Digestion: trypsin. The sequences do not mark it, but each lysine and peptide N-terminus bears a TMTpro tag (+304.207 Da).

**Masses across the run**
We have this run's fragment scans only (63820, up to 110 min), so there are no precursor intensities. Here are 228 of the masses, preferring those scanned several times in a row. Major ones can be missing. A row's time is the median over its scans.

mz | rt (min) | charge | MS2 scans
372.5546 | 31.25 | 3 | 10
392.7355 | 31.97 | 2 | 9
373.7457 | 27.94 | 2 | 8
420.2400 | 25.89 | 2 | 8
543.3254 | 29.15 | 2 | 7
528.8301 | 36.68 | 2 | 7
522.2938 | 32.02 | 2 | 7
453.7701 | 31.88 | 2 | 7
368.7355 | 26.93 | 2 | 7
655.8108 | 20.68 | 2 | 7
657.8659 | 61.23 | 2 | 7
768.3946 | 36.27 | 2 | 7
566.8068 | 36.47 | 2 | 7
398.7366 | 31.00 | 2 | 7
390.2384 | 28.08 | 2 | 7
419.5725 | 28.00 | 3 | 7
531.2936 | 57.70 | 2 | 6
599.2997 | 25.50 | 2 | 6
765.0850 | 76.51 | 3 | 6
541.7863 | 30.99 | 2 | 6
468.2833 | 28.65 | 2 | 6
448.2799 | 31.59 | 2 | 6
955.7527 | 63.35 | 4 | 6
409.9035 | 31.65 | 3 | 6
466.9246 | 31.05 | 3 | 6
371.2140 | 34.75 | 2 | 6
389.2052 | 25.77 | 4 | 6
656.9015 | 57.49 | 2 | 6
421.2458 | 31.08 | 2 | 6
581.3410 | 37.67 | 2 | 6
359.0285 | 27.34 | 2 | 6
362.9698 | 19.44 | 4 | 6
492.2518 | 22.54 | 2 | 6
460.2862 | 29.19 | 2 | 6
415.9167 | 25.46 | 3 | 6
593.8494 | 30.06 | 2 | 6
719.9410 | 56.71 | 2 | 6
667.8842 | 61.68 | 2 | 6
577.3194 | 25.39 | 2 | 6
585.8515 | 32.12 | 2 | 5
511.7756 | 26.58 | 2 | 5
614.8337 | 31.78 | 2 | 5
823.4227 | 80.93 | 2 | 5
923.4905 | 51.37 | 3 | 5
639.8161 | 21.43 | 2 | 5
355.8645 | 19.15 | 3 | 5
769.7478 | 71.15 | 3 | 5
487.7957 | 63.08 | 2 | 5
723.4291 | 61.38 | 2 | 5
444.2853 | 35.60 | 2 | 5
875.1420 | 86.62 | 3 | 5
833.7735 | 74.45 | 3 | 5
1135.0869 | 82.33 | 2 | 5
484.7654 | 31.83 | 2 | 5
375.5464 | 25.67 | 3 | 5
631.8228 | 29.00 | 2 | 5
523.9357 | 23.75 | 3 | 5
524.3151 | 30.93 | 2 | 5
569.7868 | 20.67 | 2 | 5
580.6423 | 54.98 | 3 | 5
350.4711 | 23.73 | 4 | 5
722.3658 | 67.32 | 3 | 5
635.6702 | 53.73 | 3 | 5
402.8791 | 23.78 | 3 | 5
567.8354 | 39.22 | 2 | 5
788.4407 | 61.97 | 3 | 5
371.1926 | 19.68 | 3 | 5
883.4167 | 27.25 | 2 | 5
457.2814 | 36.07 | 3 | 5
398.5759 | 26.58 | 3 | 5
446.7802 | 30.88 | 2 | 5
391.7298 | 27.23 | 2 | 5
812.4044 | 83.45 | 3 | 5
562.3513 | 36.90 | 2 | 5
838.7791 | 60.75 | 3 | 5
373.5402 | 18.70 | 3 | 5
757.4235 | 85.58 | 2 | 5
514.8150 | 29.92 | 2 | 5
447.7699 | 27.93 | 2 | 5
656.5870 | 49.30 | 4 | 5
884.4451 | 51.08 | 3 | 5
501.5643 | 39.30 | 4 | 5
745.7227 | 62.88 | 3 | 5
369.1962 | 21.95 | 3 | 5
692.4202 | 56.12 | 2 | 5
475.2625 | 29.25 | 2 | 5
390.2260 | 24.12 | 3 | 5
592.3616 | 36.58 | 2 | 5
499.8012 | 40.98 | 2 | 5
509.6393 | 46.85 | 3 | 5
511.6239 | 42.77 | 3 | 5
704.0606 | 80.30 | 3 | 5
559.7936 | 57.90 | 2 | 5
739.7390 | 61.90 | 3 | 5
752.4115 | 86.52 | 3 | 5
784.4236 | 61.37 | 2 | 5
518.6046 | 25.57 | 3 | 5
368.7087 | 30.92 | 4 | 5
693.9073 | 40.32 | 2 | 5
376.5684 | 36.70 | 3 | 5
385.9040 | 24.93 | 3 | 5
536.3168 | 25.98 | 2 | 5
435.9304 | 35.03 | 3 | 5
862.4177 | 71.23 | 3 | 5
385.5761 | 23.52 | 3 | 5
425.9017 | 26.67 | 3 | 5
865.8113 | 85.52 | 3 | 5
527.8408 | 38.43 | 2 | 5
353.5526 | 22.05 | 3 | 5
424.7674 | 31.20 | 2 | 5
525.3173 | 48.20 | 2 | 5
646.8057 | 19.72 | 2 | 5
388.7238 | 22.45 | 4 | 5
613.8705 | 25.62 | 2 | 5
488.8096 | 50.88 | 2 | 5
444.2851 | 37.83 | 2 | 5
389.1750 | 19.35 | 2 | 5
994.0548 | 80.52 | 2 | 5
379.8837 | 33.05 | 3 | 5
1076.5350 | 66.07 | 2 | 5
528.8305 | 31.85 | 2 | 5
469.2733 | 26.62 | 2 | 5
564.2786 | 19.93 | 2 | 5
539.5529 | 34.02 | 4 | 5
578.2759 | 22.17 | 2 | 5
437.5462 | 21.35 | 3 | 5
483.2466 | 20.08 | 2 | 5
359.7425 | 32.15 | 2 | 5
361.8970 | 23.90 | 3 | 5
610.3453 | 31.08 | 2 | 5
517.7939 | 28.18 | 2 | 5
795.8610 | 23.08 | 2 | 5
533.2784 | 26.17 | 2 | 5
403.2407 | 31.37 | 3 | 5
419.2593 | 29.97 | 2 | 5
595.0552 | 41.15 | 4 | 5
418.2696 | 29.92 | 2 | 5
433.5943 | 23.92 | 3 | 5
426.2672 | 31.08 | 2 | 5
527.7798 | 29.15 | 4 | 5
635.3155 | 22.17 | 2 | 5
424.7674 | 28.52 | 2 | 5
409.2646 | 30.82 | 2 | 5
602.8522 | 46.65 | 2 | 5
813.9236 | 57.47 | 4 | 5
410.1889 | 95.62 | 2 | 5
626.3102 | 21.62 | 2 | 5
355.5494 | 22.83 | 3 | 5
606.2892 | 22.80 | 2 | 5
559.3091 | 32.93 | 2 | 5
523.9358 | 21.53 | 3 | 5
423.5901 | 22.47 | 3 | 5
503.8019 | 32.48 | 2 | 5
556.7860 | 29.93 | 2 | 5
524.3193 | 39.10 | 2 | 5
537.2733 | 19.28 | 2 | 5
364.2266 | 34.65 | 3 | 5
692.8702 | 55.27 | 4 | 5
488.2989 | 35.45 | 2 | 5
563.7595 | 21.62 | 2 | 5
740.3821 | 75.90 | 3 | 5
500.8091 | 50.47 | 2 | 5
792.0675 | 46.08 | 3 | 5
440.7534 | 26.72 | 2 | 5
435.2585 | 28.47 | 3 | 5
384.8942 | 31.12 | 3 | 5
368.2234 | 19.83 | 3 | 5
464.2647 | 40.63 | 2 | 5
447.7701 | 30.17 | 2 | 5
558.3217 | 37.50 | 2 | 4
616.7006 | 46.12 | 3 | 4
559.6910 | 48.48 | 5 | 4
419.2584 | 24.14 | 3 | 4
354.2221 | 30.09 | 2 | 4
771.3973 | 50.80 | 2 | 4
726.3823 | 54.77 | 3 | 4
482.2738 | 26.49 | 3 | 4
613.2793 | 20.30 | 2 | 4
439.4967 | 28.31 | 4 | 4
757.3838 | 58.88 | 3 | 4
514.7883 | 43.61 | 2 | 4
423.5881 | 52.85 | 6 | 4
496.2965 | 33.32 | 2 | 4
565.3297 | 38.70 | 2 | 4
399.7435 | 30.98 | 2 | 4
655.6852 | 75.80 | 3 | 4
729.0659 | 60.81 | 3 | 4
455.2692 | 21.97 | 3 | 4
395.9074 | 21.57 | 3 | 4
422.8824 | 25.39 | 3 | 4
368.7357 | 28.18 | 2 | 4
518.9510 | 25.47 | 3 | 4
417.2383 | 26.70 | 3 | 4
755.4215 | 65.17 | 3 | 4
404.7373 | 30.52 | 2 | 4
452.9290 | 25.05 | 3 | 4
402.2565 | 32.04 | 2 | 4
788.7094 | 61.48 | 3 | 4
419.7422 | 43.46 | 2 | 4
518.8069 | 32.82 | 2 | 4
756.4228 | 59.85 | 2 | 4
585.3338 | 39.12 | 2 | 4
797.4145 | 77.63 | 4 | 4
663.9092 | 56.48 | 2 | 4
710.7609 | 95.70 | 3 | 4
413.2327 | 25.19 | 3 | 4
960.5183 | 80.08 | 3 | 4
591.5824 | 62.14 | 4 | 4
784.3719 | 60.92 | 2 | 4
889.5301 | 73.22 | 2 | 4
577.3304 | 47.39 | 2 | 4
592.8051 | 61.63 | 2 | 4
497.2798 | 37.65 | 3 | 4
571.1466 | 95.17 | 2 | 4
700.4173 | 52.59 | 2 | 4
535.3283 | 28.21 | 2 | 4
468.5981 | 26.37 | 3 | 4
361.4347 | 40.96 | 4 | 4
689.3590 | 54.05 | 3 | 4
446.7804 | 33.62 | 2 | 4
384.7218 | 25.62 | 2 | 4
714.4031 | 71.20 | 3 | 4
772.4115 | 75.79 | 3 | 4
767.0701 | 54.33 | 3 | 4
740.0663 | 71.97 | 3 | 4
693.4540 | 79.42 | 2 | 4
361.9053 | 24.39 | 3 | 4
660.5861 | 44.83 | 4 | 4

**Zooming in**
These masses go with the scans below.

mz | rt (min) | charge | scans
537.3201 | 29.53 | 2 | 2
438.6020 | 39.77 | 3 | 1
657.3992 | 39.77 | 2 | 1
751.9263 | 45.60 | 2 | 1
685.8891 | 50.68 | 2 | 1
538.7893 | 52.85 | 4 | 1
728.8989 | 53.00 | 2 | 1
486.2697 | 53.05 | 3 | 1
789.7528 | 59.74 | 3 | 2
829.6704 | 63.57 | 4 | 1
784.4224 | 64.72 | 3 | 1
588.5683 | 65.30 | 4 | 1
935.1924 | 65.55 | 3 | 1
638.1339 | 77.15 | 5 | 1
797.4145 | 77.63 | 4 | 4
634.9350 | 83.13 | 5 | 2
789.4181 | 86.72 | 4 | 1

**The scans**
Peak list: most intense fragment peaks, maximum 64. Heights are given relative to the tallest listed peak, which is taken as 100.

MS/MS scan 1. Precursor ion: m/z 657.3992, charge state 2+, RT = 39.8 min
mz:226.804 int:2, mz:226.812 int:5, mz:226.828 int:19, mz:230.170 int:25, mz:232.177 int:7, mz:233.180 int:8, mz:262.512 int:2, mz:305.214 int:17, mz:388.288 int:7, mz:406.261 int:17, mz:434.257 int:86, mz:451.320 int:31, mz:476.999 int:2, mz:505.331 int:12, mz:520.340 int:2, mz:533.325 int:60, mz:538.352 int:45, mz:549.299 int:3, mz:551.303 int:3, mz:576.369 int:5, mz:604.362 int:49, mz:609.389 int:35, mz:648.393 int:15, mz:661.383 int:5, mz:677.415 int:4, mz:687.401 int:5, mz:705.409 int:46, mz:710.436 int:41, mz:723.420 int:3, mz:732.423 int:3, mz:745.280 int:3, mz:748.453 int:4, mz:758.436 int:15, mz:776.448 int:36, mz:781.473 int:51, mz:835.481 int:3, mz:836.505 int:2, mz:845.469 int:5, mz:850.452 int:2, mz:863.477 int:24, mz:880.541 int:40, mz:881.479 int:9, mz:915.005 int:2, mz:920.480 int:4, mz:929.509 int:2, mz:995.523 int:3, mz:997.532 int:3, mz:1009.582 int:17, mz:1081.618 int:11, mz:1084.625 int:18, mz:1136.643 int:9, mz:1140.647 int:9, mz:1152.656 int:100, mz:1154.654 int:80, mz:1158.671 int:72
Best hit: EVATASK (very strong)
Identified fragments:
intact tag	305.214
a1	406.261
b1	434.257
y1	451.320
a2	505.331
y2-H2O	520.340
b2	533.325
y2	538.352
a3	576.369
b3	604.362
y3	609.389
p-H2O++	648.393
a4	677.415
b4-H2O	687.401
b4	705.409
y4	710.436
a5	748.453
b5-H2O	758.436
b5	776.448
y5	781.473
a6	835.481
b6-H2O	845.469
b6	863.477
y6	880.541

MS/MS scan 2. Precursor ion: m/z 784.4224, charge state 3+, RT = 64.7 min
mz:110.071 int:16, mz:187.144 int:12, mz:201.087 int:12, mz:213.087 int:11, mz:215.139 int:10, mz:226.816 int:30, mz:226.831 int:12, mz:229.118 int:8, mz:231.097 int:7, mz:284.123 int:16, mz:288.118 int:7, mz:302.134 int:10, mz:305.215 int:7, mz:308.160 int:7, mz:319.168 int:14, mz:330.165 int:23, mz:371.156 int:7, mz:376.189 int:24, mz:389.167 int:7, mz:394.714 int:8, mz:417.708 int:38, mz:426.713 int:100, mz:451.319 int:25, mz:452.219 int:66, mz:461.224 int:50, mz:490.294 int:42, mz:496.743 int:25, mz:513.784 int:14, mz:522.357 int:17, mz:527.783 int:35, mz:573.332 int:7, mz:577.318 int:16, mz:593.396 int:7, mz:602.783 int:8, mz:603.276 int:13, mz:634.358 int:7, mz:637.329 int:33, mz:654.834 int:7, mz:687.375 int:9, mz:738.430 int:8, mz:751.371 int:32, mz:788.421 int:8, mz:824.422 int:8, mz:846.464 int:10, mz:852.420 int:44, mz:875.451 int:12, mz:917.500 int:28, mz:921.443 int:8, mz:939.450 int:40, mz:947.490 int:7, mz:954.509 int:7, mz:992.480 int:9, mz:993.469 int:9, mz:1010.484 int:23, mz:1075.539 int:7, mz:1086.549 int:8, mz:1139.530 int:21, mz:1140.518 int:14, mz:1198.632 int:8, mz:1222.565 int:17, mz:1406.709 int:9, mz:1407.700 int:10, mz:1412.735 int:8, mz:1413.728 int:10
Best hit: INDGAAAHVLMSESEAK (very strong)
Identified fragments:
imm. H	110.071
intact tag	305.215
y1	451.319
y2	522.357
b8++	527.783
b9++	577.318
y4	738.430
b6	846.464
b7	917.500
y6	954.509
y8	1198.632

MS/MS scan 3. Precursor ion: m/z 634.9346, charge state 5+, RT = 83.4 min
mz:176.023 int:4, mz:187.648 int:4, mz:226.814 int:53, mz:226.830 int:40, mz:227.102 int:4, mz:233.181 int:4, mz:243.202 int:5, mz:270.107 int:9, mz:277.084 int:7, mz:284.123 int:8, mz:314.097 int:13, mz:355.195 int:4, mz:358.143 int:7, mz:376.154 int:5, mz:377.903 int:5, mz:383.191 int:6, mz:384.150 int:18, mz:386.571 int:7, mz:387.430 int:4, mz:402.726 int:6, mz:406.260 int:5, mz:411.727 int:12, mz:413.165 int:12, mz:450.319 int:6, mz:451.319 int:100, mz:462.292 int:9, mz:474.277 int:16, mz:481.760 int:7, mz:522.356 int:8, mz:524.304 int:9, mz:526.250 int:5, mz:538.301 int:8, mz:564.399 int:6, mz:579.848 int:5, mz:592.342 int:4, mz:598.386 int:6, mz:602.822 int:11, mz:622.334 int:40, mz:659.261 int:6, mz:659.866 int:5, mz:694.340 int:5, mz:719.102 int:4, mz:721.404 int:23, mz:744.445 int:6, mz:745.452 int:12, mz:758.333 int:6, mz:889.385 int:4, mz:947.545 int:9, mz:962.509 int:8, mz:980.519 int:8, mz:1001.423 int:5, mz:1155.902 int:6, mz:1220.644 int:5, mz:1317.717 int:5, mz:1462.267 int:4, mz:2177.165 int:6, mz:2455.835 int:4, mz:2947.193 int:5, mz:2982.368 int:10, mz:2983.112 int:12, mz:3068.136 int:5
Best hit: TTDVTGTIELPEGVEMVM[Oxidation]PGDNIK (weak) or TTDVTGTIELPEGVEM[Oxidation]VMPGDNIK (very weak)
The doubt is over which residue is modified.
Identified fragments, assuming the first:
internal PGD	270.107
internal PEG	284.123
internal PEGV	383.191
internal PGDN	384.150
b1	406.260
y1	451.319
y6++	474.277
y2	564.399
b3	622.334
b4	721.404
y6	947.545
b7-H2O	962.509
b7	980.519
b10-H2O	1317.717

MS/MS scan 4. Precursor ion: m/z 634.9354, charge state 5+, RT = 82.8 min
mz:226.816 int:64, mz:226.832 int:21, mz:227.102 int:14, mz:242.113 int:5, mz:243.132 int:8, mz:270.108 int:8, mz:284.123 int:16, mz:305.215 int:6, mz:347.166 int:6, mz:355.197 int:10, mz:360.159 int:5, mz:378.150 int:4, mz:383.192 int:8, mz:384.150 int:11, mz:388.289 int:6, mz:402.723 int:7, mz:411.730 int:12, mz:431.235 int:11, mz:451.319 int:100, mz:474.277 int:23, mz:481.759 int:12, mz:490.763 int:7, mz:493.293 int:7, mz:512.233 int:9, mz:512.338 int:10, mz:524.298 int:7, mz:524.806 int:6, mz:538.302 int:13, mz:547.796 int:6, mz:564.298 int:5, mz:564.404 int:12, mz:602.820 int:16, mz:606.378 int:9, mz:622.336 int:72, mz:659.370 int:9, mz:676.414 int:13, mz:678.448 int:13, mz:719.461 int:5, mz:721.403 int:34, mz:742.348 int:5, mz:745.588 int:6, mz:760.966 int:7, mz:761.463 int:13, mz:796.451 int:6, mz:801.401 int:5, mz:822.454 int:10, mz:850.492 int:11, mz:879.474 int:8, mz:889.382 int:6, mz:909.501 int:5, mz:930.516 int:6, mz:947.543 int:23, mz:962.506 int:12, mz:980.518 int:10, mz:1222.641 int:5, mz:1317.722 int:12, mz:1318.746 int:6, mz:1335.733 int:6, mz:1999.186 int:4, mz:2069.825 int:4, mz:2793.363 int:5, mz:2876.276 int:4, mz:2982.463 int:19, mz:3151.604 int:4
Best hit: TTDVTGTIELPEGVEMVM[Oxidation]PGDNIK (strong) or TTDVTGTIELPEGVEM[Oxidation]VMPGDNIK (very weak)
The doubt is over which residue is modified.
Identified fragments, assuming the first:
internal PE	227.102
internal IE	243.132
internal PGD	270.108
internal PEG	284.123
intact tag	305.215
internal VEM	360.159
internal MVM[Oxidation]	378.150
internal PEGV	383.192
internal PGDN	384.150
y1	451.319
y6++	474.277
internal PEGVE	512.233
y7++	547.796
y2	564.404
b3	622.336
y3	678.448
b4	721.403
b5	822.454
y5	850.492
b6	879.474
y6-NH3	930.516
y6	947.543
b7-H2O	962.506
b7	980.518
b9	1222.641
b10-H2O	1317.722
b10	1335.733

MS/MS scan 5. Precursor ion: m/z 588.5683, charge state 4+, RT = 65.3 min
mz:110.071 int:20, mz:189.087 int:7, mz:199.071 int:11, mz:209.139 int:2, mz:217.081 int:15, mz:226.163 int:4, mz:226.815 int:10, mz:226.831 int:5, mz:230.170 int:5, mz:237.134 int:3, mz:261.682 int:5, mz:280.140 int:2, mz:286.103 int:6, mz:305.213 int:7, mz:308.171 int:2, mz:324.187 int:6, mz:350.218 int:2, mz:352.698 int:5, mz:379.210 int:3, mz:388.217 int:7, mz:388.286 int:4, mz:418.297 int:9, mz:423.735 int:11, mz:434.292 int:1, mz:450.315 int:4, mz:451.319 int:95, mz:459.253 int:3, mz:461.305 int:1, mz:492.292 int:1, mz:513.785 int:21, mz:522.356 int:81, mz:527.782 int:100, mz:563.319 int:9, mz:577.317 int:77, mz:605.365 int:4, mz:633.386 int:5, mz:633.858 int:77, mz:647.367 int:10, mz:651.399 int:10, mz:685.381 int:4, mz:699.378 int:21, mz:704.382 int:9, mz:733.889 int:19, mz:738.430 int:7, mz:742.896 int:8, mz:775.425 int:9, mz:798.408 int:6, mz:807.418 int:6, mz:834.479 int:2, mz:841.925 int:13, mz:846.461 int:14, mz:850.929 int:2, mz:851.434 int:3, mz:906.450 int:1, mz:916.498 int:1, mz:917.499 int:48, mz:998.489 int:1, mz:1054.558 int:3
Same neutral mass as scan 2, in a different charge state. Shared peaks include that scan's b6, b7, b8++, b9++, y1, y2 and y4.
Best hit: INDGAAAHVLMSESEAK (very strong)
Identified fragments:
imm. H	110.071
internal SE-CO	189.087
internal SE-H2O	199.071
internal HV-CO	209.139
internal SE	217.081
y1++	226.163
internal HV	237.134
y2++	261.682
internal AAH	280.140
intact tag	305.213
internal AHV	308.171
internal HVL	350.218
internal AAHV	379.210
b1	418.297
y1-NH3	434.292
y1	451.319
y2	522.356
b8++	527.782
b9++	577.317
y3-H2O	633.386
b10++	633.858
b3	647.367
y3	651.399
b11++	699.378
b4	704.382
b12-H2O++	733.889
y4	738.430
b12++	742.896
b5	775.425
b13-H2O++	798.408
b13++	807.418
b14-H2O++	841.925
b6	846.461
b14++	850.929
b14++ isotope	851.434
b15-H2O++	906.450
b7	917.499
b8	1054.558

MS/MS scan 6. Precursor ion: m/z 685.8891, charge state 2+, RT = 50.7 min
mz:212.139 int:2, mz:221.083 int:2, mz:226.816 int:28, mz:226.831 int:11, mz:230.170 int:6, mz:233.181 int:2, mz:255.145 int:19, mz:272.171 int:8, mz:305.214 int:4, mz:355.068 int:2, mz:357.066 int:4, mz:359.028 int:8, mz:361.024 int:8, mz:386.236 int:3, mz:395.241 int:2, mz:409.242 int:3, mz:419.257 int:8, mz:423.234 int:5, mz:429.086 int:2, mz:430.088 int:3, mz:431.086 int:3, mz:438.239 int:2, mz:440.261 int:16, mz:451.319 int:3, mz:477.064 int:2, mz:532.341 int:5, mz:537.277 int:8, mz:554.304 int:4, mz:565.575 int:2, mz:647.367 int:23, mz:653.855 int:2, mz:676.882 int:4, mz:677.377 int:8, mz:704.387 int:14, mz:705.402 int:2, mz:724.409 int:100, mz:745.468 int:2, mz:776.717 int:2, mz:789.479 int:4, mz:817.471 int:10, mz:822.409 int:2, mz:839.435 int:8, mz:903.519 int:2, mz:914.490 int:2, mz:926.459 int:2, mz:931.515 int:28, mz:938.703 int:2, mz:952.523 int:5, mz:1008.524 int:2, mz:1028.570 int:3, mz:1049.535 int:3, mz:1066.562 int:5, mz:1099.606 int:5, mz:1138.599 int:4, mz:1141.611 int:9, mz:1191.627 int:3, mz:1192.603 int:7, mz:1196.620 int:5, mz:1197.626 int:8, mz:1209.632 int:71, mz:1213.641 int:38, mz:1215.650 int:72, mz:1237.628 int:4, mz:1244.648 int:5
Best hit: NLDGINPAPR (very strong)
Identified fragments:
y2-NH3	255.145
y2	272.171
intact tag	305.214
b1	419.257
y4-NH3	423.234
y4	440.261
b2	532.341
y5-NH3	537.277
y5	554.304
b3	647.367
p-H2O++	676.882
p-NH3++	677.377
b4	704.387
y7	724.409
a5	789.479
b5	817.471
y8-NH3	822.409
y8	839.435
a6	903.519
b6-NH3	914.490
b6	931.515
y9	952.523
b7	1028.570
b8	1099.606

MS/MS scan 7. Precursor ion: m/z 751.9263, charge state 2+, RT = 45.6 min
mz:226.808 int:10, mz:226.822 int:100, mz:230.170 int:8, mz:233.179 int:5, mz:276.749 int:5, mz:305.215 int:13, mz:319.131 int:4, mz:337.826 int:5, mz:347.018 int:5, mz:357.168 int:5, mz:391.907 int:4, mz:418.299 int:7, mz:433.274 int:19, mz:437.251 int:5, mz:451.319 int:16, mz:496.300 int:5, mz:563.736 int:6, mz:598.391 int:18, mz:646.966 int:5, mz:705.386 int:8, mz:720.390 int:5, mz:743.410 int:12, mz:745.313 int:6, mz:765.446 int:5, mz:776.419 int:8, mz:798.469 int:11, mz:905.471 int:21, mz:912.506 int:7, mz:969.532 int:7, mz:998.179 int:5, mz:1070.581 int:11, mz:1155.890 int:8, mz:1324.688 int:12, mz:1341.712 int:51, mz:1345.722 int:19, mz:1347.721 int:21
Best hit: QTGNAEFK (very strong)
Identified fragments:
intact tag	305.215
b1	433.274
y1	451.319
y2	598.391
b4	705.386
p-NH3++	743.410
b5	776.419
y4	798.469
b6	905.471
y5	912.506
y6	969.532
y7	1070.581

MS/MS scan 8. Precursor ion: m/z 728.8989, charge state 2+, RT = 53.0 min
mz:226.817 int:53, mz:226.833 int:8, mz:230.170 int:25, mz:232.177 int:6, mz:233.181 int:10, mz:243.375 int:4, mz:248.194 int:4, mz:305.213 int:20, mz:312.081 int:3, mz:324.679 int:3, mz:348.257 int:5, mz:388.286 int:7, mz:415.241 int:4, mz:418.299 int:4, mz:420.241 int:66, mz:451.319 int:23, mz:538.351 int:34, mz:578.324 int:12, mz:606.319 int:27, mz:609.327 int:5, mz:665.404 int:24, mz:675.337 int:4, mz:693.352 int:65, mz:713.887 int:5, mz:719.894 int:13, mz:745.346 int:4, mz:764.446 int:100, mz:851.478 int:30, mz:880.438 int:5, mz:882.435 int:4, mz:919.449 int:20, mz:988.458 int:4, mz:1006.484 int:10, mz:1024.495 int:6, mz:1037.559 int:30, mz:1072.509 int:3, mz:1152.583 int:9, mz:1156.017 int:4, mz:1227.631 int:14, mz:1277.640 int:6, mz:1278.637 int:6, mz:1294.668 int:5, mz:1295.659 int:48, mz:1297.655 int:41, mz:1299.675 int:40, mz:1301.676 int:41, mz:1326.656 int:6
Best hit: DWSPESK (very strong)
Identified fragments:
intact tag	305.213
b1	420.241
y1	451.319
y2	538.351
a2	578.324
b2	606.319
b3-H2O	675.337
b3	693.352
p-H2O++	719.894
y4	764.446
y5	851.478
b5	919.449
b6	1006.484
y6	1037.559

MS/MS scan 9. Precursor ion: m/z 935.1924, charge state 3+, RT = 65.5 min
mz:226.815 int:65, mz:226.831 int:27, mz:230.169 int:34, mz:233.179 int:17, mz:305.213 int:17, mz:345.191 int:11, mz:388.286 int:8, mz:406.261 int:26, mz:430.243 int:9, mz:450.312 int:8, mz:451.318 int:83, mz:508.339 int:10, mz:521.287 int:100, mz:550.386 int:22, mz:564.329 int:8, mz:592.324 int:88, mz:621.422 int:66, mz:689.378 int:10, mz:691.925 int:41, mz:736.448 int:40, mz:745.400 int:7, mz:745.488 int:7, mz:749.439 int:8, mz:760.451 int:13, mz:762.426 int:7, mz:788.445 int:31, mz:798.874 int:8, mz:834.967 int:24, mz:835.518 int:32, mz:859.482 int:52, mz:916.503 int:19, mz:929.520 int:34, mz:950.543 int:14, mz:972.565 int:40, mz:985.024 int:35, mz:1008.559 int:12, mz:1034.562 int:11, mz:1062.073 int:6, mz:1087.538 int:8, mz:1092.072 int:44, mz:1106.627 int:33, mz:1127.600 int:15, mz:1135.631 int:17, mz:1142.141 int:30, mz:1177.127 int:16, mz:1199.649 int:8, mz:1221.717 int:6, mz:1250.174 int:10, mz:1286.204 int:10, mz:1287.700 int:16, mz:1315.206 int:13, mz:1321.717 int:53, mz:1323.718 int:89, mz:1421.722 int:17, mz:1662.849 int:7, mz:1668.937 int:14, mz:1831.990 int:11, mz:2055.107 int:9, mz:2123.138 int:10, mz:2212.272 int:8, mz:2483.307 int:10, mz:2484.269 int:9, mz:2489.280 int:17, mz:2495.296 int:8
Best hit: TDAPVALYGNDKDVDAVK (very strong)
Identified fragments:
intact tag	305.213
b1	406.261
y1	451.318
b2	521.287
y2	550.386
a3	564.329
b3	592.324
y3	621.422
b4	689.378
y7++	691.925
y4	736.448
y8++	749.439
a5	760.451
internal DKDV	762.426
b5	788.445
y10++	834.967
y5	835.518
b6	859.482
y11++	916.503
p-NH3+++	929.520
y6	950.543
b7	972.565
b13++	985.024
y13++	1008.559
b14++	1034.562
b15++	1092.072
y15++	1106.627
b16++	1127.600
b8	1135.631
y16++	1142.141
b17++	1177.127
y17++	1199.649
b11	1421.722
y10	1668.937
y11	1831.990

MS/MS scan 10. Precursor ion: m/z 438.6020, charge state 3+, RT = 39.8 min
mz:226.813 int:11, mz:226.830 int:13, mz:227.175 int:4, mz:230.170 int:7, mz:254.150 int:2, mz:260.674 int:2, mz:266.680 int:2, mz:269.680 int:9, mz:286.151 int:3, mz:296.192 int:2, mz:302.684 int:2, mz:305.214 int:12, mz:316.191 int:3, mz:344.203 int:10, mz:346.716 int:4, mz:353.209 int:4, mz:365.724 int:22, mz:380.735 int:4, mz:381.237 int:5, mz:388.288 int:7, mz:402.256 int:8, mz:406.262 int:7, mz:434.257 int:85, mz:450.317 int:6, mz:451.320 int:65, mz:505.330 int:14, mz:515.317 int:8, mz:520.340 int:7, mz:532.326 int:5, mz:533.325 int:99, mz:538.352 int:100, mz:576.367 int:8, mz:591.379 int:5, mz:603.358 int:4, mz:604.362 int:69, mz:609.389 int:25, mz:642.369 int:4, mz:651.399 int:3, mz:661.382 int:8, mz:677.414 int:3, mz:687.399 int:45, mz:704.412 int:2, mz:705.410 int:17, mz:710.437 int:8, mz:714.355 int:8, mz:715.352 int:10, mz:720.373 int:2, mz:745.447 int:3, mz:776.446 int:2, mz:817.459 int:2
The same neutral mass as scan 1, at another charge and at about the same time. The peaks in common include scan 1's b2, b3, b4, b5, y1, y2, y3 and y4.
Best hit: EVATASK (very strong)
Identified fragments:
y2-H2O++	260.674
y2++	269.680
y3-H2O++	296.192
intact tag	305.214
y4-H2O++	346.716
a1	406.262
b1	434.257
y1	451.320
a2	505.330
b2-H2O	515.317
y2-H2O	520.340
b2	533.325
y2	538.352
a3	576.367
y3-H2O	591.379
b3	604.362
y3	609.389
a4	677.414
b4-H2O	687.399
b4	705.410
y4	710.437
b5	776.446

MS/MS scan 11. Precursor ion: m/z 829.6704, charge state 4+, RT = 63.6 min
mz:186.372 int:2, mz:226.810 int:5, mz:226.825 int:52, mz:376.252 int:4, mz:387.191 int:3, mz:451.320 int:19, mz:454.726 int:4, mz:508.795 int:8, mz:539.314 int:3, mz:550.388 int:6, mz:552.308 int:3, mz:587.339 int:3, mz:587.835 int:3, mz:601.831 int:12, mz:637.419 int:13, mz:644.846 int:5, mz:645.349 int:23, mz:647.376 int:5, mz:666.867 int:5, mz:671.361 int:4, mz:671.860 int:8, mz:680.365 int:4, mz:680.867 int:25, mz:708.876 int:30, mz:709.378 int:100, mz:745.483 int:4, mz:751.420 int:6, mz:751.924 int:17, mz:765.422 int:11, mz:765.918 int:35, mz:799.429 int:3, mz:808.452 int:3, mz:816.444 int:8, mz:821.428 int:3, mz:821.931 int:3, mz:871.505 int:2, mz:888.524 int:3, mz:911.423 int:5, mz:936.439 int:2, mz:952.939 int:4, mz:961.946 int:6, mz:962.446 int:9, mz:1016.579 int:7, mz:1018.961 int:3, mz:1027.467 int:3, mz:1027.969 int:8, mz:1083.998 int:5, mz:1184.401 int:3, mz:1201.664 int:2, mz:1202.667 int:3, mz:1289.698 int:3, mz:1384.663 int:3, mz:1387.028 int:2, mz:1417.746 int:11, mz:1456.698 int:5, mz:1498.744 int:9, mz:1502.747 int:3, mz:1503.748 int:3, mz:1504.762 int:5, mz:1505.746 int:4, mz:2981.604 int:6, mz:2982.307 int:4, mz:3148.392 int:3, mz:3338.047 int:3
Best hit: HSEDYITAYAHNDTMLVNNGQSVK (strong)
Identified fragments:
b4++	387.191
y1	451.320
y2	550.388
y3	637.419
b13++	911.423
b5	936.439
b14-H2O++	952.939
b14++	961.946
b14++ isotope	962.446
b15-NH3++	1018.961
b15++	1027.467
b15++ isotope	1027.969
b16++	1083.998
b9	1384.663

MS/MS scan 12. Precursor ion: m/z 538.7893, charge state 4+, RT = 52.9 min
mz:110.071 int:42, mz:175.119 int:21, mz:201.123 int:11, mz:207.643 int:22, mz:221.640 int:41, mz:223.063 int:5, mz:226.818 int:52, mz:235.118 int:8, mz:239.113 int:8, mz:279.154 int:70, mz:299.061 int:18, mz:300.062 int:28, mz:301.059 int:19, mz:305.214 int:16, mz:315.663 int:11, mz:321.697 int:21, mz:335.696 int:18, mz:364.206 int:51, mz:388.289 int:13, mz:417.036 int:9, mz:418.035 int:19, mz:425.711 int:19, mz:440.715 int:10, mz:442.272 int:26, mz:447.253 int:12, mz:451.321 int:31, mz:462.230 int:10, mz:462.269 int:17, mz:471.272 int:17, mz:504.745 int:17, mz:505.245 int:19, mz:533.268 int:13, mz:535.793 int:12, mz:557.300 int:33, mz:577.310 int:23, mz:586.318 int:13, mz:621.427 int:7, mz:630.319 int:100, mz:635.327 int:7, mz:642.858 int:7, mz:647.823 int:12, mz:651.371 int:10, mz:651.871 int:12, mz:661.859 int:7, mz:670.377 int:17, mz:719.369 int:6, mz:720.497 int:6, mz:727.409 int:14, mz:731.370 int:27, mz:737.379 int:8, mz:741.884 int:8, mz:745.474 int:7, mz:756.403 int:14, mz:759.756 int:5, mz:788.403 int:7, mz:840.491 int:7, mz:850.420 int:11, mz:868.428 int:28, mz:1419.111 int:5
Best hit: HDLGLTETLHTPAGTER (very strong)
Identified fragments:
imm. H	110.071
y1	175.119
b1++	221.640
internal HT	239.113
b2++	279.154
intact tag	305.214
y6++	315.663
b3++	335.696
b4++	364.206
y8-H2O++	425.711
b1	442.272
y4	462.230
b6-H2O++	462.269
b6++	471.272
y5	533.268
b7++	535.793
b2	557.300
b8-H2O++	577.310
b8++	586.318
y6	630.319
b9++	642.858
y12-H2O++	647.823
b3	670.377
b4	727.409
y7	731.370
y14++	741.884
b5	840.491
y8-H2O	850.420
y8	868.428

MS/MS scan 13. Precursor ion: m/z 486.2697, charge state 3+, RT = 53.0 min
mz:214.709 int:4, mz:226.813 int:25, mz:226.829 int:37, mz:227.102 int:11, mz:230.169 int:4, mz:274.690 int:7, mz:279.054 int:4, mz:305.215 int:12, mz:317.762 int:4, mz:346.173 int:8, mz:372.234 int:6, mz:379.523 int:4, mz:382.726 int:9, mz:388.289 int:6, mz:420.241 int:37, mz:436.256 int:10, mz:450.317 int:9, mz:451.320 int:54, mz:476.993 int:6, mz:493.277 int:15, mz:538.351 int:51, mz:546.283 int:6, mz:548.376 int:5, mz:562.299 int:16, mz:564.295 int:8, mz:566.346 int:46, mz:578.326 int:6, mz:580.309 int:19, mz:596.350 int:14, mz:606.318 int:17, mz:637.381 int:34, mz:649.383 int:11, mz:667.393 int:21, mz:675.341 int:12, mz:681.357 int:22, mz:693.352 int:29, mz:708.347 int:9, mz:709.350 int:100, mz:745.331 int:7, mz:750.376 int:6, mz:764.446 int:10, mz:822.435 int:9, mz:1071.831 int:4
Same neutral mass as scan 8, at another charge and at about the same time. Recurring here: that scan's b1, b2, b3, y1, y2 and y4.
Best hit: DWSPESK (very strong)
Identified fragments:
intact tag	305.215
y4++	382.726
b1	420.241
y1	451.320
y2	538.351
a2	578.326
b2	606.318
y3-H2O	649.383
y3	667.393
b3-H2O	675.341
b3	693.352
y4	764.446

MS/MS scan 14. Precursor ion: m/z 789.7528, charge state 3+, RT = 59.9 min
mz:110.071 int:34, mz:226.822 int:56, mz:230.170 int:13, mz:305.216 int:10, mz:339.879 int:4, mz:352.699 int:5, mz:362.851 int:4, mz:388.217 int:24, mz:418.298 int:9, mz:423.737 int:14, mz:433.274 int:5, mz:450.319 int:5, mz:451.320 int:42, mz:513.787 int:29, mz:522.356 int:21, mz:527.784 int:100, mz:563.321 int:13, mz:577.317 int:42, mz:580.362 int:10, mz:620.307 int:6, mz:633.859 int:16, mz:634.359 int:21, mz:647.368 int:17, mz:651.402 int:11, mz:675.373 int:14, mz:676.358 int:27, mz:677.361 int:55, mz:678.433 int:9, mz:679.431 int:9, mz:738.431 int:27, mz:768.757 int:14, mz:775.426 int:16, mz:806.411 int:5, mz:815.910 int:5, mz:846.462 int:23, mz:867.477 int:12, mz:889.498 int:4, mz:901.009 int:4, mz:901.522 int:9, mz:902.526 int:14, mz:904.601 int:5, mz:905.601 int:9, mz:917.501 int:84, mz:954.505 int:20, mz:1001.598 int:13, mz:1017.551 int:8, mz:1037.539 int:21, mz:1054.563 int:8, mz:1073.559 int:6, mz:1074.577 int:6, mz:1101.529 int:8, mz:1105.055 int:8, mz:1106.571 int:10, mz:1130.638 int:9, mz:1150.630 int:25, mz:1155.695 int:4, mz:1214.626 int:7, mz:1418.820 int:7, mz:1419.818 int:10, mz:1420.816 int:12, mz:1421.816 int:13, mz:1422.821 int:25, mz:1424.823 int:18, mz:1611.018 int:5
Relative to scan 2, this peptide measures about 15.99 Da heavier. The peaks in common include that scan's b6, b7, b8++, b9++, y1, y2, y4 and y6. Shifted by that mass: scan 2's y8 to 1214.626.
Best hit: INDGAAAHVLM[Oxidation]SESEAK (very strong)
Identified fragments:
imm. H	110.071
intact tag	305.216
b1	418.298
y1	451.320
y2	522.356
b8++	527.784
b9++	577.317
b10++	633.859
b10++ isotope	634.359
b3	647.368
y3	651.402
y4	738.431
b5	775.426
b13-H2O++	806.411
b6	846.462
y5	867.477
b7	917.501
y6	954.505
b8-NH3	1037.539
b8	1054.563
y8-CH4SO	1150.630
y8	1214.626

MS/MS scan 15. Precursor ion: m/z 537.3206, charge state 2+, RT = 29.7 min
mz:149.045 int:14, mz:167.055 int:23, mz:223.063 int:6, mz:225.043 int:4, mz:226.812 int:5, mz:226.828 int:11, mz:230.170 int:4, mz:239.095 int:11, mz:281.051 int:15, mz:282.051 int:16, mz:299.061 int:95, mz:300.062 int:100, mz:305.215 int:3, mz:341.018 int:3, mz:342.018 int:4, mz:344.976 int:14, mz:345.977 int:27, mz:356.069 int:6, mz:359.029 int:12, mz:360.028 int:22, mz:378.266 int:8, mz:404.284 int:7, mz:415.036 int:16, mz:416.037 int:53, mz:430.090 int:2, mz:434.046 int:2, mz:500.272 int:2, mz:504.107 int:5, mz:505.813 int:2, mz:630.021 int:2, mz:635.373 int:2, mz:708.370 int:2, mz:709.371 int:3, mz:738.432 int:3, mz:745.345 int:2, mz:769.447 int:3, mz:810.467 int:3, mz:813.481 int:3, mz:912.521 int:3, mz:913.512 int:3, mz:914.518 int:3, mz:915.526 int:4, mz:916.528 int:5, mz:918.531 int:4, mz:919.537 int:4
Best hit: unknown

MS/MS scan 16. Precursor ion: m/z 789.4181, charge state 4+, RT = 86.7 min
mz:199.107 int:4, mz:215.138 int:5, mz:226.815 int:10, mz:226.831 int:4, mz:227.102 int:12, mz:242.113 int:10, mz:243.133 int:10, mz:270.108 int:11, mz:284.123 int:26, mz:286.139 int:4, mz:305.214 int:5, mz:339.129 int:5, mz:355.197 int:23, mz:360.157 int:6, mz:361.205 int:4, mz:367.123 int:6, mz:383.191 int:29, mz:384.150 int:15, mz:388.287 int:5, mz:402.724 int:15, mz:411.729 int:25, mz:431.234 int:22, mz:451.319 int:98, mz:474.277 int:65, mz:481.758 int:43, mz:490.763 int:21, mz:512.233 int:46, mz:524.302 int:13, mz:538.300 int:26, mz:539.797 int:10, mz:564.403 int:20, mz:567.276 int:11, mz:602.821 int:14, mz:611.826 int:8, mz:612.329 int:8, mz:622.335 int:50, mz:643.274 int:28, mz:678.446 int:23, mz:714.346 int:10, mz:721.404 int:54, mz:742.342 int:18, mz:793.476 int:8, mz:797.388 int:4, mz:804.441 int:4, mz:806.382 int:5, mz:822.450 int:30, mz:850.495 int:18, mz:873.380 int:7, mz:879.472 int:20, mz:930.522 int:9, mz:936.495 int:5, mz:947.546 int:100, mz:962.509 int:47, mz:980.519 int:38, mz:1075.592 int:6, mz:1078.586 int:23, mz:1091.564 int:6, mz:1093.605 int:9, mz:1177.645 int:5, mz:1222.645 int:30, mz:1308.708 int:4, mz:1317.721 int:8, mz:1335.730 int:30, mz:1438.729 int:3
Compared with scan 4, this peptide measures about 16.00 Da lighter. Shared peaks include that scan's b9, b10, y1, y2, y3, y5, y6 and y6++. Moved by the same mass, divided by the ion's charge: scan 4's y7++ to 539.797.
Best hit: TTDVTGTIELPEGVEMVMPGDNIK (very strong)
Identified fragments:
internal PE-CO	199.107
internal TI	215.138
internal PE	227.102
internal IE	243.133
internal PGD	270.108
internal PEG	284.123
internal EGV	286.139
intact tag	305.214
internal VEM	360.157
internal PEGV	383.191
internal PGDN	384.150
y1	451.319
y6++	474.277
internal PEGVE	512.233
y7++	539.797
y2	564.403
b3	622.335
internal PEGVEM	643.274
y3	678.446
b4	721.404
y4	793.476
b5-H2O	804.441
b5	822.450
y5	850.495
b6	879.472
y6-NH3	930.522
y6	947.546
b7-H2O	962.509
b7	980.519
b8-H2O	1075.592
y7	1078.586
b8	1093.605
y8	1177.645
b9	1222.645
b10-H2O	1317.721
b10	1335.730

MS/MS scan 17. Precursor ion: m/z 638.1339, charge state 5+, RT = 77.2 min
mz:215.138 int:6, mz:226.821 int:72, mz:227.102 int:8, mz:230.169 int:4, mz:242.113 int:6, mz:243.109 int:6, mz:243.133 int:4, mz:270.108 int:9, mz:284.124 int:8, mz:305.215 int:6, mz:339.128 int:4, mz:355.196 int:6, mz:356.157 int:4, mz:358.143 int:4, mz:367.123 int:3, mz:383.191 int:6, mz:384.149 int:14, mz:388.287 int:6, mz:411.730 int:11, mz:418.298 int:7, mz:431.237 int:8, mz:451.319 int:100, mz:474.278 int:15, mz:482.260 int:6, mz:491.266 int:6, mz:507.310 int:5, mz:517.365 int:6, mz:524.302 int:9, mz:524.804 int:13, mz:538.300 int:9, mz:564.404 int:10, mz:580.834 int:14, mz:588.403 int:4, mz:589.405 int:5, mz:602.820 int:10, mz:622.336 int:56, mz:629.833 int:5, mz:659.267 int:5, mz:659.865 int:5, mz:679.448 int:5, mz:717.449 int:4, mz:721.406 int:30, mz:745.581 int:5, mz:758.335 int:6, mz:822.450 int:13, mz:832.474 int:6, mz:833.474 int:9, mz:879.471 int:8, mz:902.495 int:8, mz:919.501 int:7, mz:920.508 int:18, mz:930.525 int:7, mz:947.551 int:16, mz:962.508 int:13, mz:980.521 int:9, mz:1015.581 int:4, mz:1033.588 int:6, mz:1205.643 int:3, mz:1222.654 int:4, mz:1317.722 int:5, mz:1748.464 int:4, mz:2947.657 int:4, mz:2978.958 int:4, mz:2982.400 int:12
Compared with scan 4, this peptide measures about 15.99 Da heavier. Recurring here: that scan's b5, b6, b7, b9, y1, y2, y6 and y6++.
Best hit: TTDVTGTIELPEGVEM[Oxidation]VM[Oxidation]PGDNIK (strong)
Identified fragments:
internal TI	215.138
internal PE	227.102
internal IE	243.133
internal PGD	270.108
internal PEG	284.124
intact tag	305.215
internal PEGV	383.191
internal PGDN	384.149
y1	451.319
y6++	474.278
b2	507.310
y2	564.404
b3	622.336
internal PEGVEM[Oxidation]	659.267
b4	721.406
b5	822.450
y5-NH3	833.474
b6	879.471
y6-NH3	930.525
y6	947.551
b7-H2O	962.508
b7	980.521
b9	1222.654
b10-H2O	1317.722

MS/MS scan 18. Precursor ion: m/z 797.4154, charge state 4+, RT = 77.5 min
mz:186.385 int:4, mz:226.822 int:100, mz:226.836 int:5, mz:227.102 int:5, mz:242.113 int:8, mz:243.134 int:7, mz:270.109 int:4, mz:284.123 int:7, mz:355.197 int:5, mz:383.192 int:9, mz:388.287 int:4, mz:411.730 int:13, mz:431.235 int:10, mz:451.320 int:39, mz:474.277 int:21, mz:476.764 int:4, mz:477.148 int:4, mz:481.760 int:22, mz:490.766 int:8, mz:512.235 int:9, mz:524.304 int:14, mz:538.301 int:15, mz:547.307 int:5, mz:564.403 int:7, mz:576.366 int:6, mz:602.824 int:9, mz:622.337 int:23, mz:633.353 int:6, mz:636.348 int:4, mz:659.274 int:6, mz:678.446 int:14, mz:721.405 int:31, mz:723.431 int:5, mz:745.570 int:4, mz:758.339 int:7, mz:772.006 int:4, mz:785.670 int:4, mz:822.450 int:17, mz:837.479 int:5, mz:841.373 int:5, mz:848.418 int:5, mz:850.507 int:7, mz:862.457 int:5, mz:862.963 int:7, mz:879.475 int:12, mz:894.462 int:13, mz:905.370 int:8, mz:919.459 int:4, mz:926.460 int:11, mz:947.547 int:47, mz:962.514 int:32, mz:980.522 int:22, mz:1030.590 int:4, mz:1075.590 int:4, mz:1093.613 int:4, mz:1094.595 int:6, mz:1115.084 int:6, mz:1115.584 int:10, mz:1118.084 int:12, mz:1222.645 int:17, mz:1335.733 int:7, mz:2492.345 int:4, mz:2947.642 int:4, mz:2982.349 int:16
The same neutral mass as scan 17, at another charge and at about the same time. Shared peaks include scan 17's b5, b6, b7, b9, y1, y2, y6 and y6++.
Best hit: TTDVTGTIELPEGVEM[Oxidation]VM[Oxidation]PGDNIK (very strong)
Identified fragments:
internal PE	227.102
internal IE	243.134
internal PGD	270.109
internal PEG	284.123
internal PEGV	383.192
y1	451.320
y6++	474.277
internal PEGVE	512.235
y2	564.403
b3	622.337
internal PEGVEM[Oxidation]	659.274
y3	678.446
b4	721.405
b5	822.450
b6	879.475
y14-CH4SO++	894.462
y14++	926.460
y6	947.547
b7-H2O	962.514
b7	980.522
y7-CH4SO	1030.590
b8-H2O	1075.590
b8	1093.613
b9	1222.645
b10	1335.733

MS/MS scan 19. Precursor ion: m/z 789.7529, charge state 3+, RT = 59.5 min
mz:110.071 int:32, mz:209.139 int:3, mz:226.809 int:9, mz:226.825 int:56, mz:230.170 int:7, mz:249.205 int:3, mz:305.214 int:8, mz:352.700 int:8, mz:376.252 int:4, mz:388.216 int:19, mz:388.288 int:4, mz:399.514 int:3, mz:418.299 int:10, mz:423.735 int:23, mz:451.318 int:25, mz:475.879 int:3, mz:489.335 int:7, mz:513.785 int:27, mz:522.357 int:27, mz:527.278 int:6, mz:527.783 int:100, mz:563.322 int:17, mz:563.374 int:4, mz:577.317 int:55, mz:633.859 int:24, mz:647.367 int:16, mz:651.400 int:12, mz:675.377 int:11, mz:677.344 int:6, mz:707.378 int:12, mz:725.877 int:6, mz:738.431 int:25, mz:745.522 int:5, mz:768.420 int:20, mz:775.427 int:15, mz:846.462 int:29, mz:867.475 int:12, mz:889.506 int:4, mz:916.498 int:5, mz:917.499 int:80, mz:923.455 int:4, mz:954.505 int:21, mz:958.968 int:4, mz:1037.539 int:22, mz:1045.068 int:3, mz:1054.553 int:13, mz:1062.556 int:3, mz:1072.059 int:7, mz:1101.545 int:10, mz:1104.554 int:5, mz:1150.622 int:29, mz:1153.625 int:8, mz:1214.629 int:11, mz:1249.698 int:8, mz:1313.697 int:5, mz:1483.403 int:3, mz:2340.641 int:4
Same precursor as scan 14 and at about the same time. Shared peaks include that scan's b10++, y1, y2, y3, y4, y5, y6 and y8.
Best hit: INDGAAAHVLM[Oxidation]SESEAK (very strong)
Identified fragments:
imm. H	110.071
intact tag	305.214
b1	418.299
y1	451.318
y2	522.357
b8++	527.783
b9++	577.317
b10++	633.859
b3	647.367
y3	651.400
b11++	707.378
y10++	725.877
y4	738.431
p-CH4SO+++	768.420
b5	775.427
b6	846.462
y5	867.475
a7	889.506
b7	917.499
b15++	923.455
y6	954.505
b16++	958.968
b8-NH3	1037.539
b8	1054.553
y7	1101.545
y8-CH4SO	1150.622
b9	1153.625
y8	1214.629
b10-NH3	1249.698
y9	1313.697

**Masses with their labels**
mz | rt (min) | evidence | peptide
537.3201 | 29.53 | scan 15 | unassigned
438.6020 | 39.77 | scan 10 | EVATASK
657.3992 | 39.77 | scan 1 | EVATASK
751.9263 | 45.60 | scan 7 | QTGNAEFK
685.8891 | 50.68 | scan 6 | NLDGINPAPR
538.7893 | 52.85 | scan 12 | HDLGLTETLHTPAGTER
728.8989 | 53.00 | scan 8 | DWSPESK
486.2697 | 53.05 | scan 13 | DWSPESK
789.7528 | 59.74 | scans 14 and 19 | INDGAAAHVLM[Oxidation]SESEAK
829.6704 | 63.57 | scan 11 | HSEDYITAYAHNDTMLVNNGQSVK
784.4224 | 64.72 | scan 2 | INDGAAAHVLMSESEAK
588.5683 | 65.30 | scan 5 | INDGAAAHVLMSESEAK
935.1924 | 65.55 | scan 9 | TDAPVALYGNDKDVDAVK
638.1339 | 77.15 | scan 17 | TTDVTGTIELPEGVEM[Oxidation]VM[Oxidation]PGDNIK
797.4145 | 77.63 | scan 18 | TTDVTGTIELPEGVEM[Oxidation]VM[Oxidation]PGDNIK
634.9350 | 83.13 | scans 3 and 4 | TTDVTGTIELPEGVEMVM[Oxidation]PGDNIK (site uncertain)
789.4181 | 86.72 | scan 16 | TTDVTGTIELPEGVEMVMPGDNIK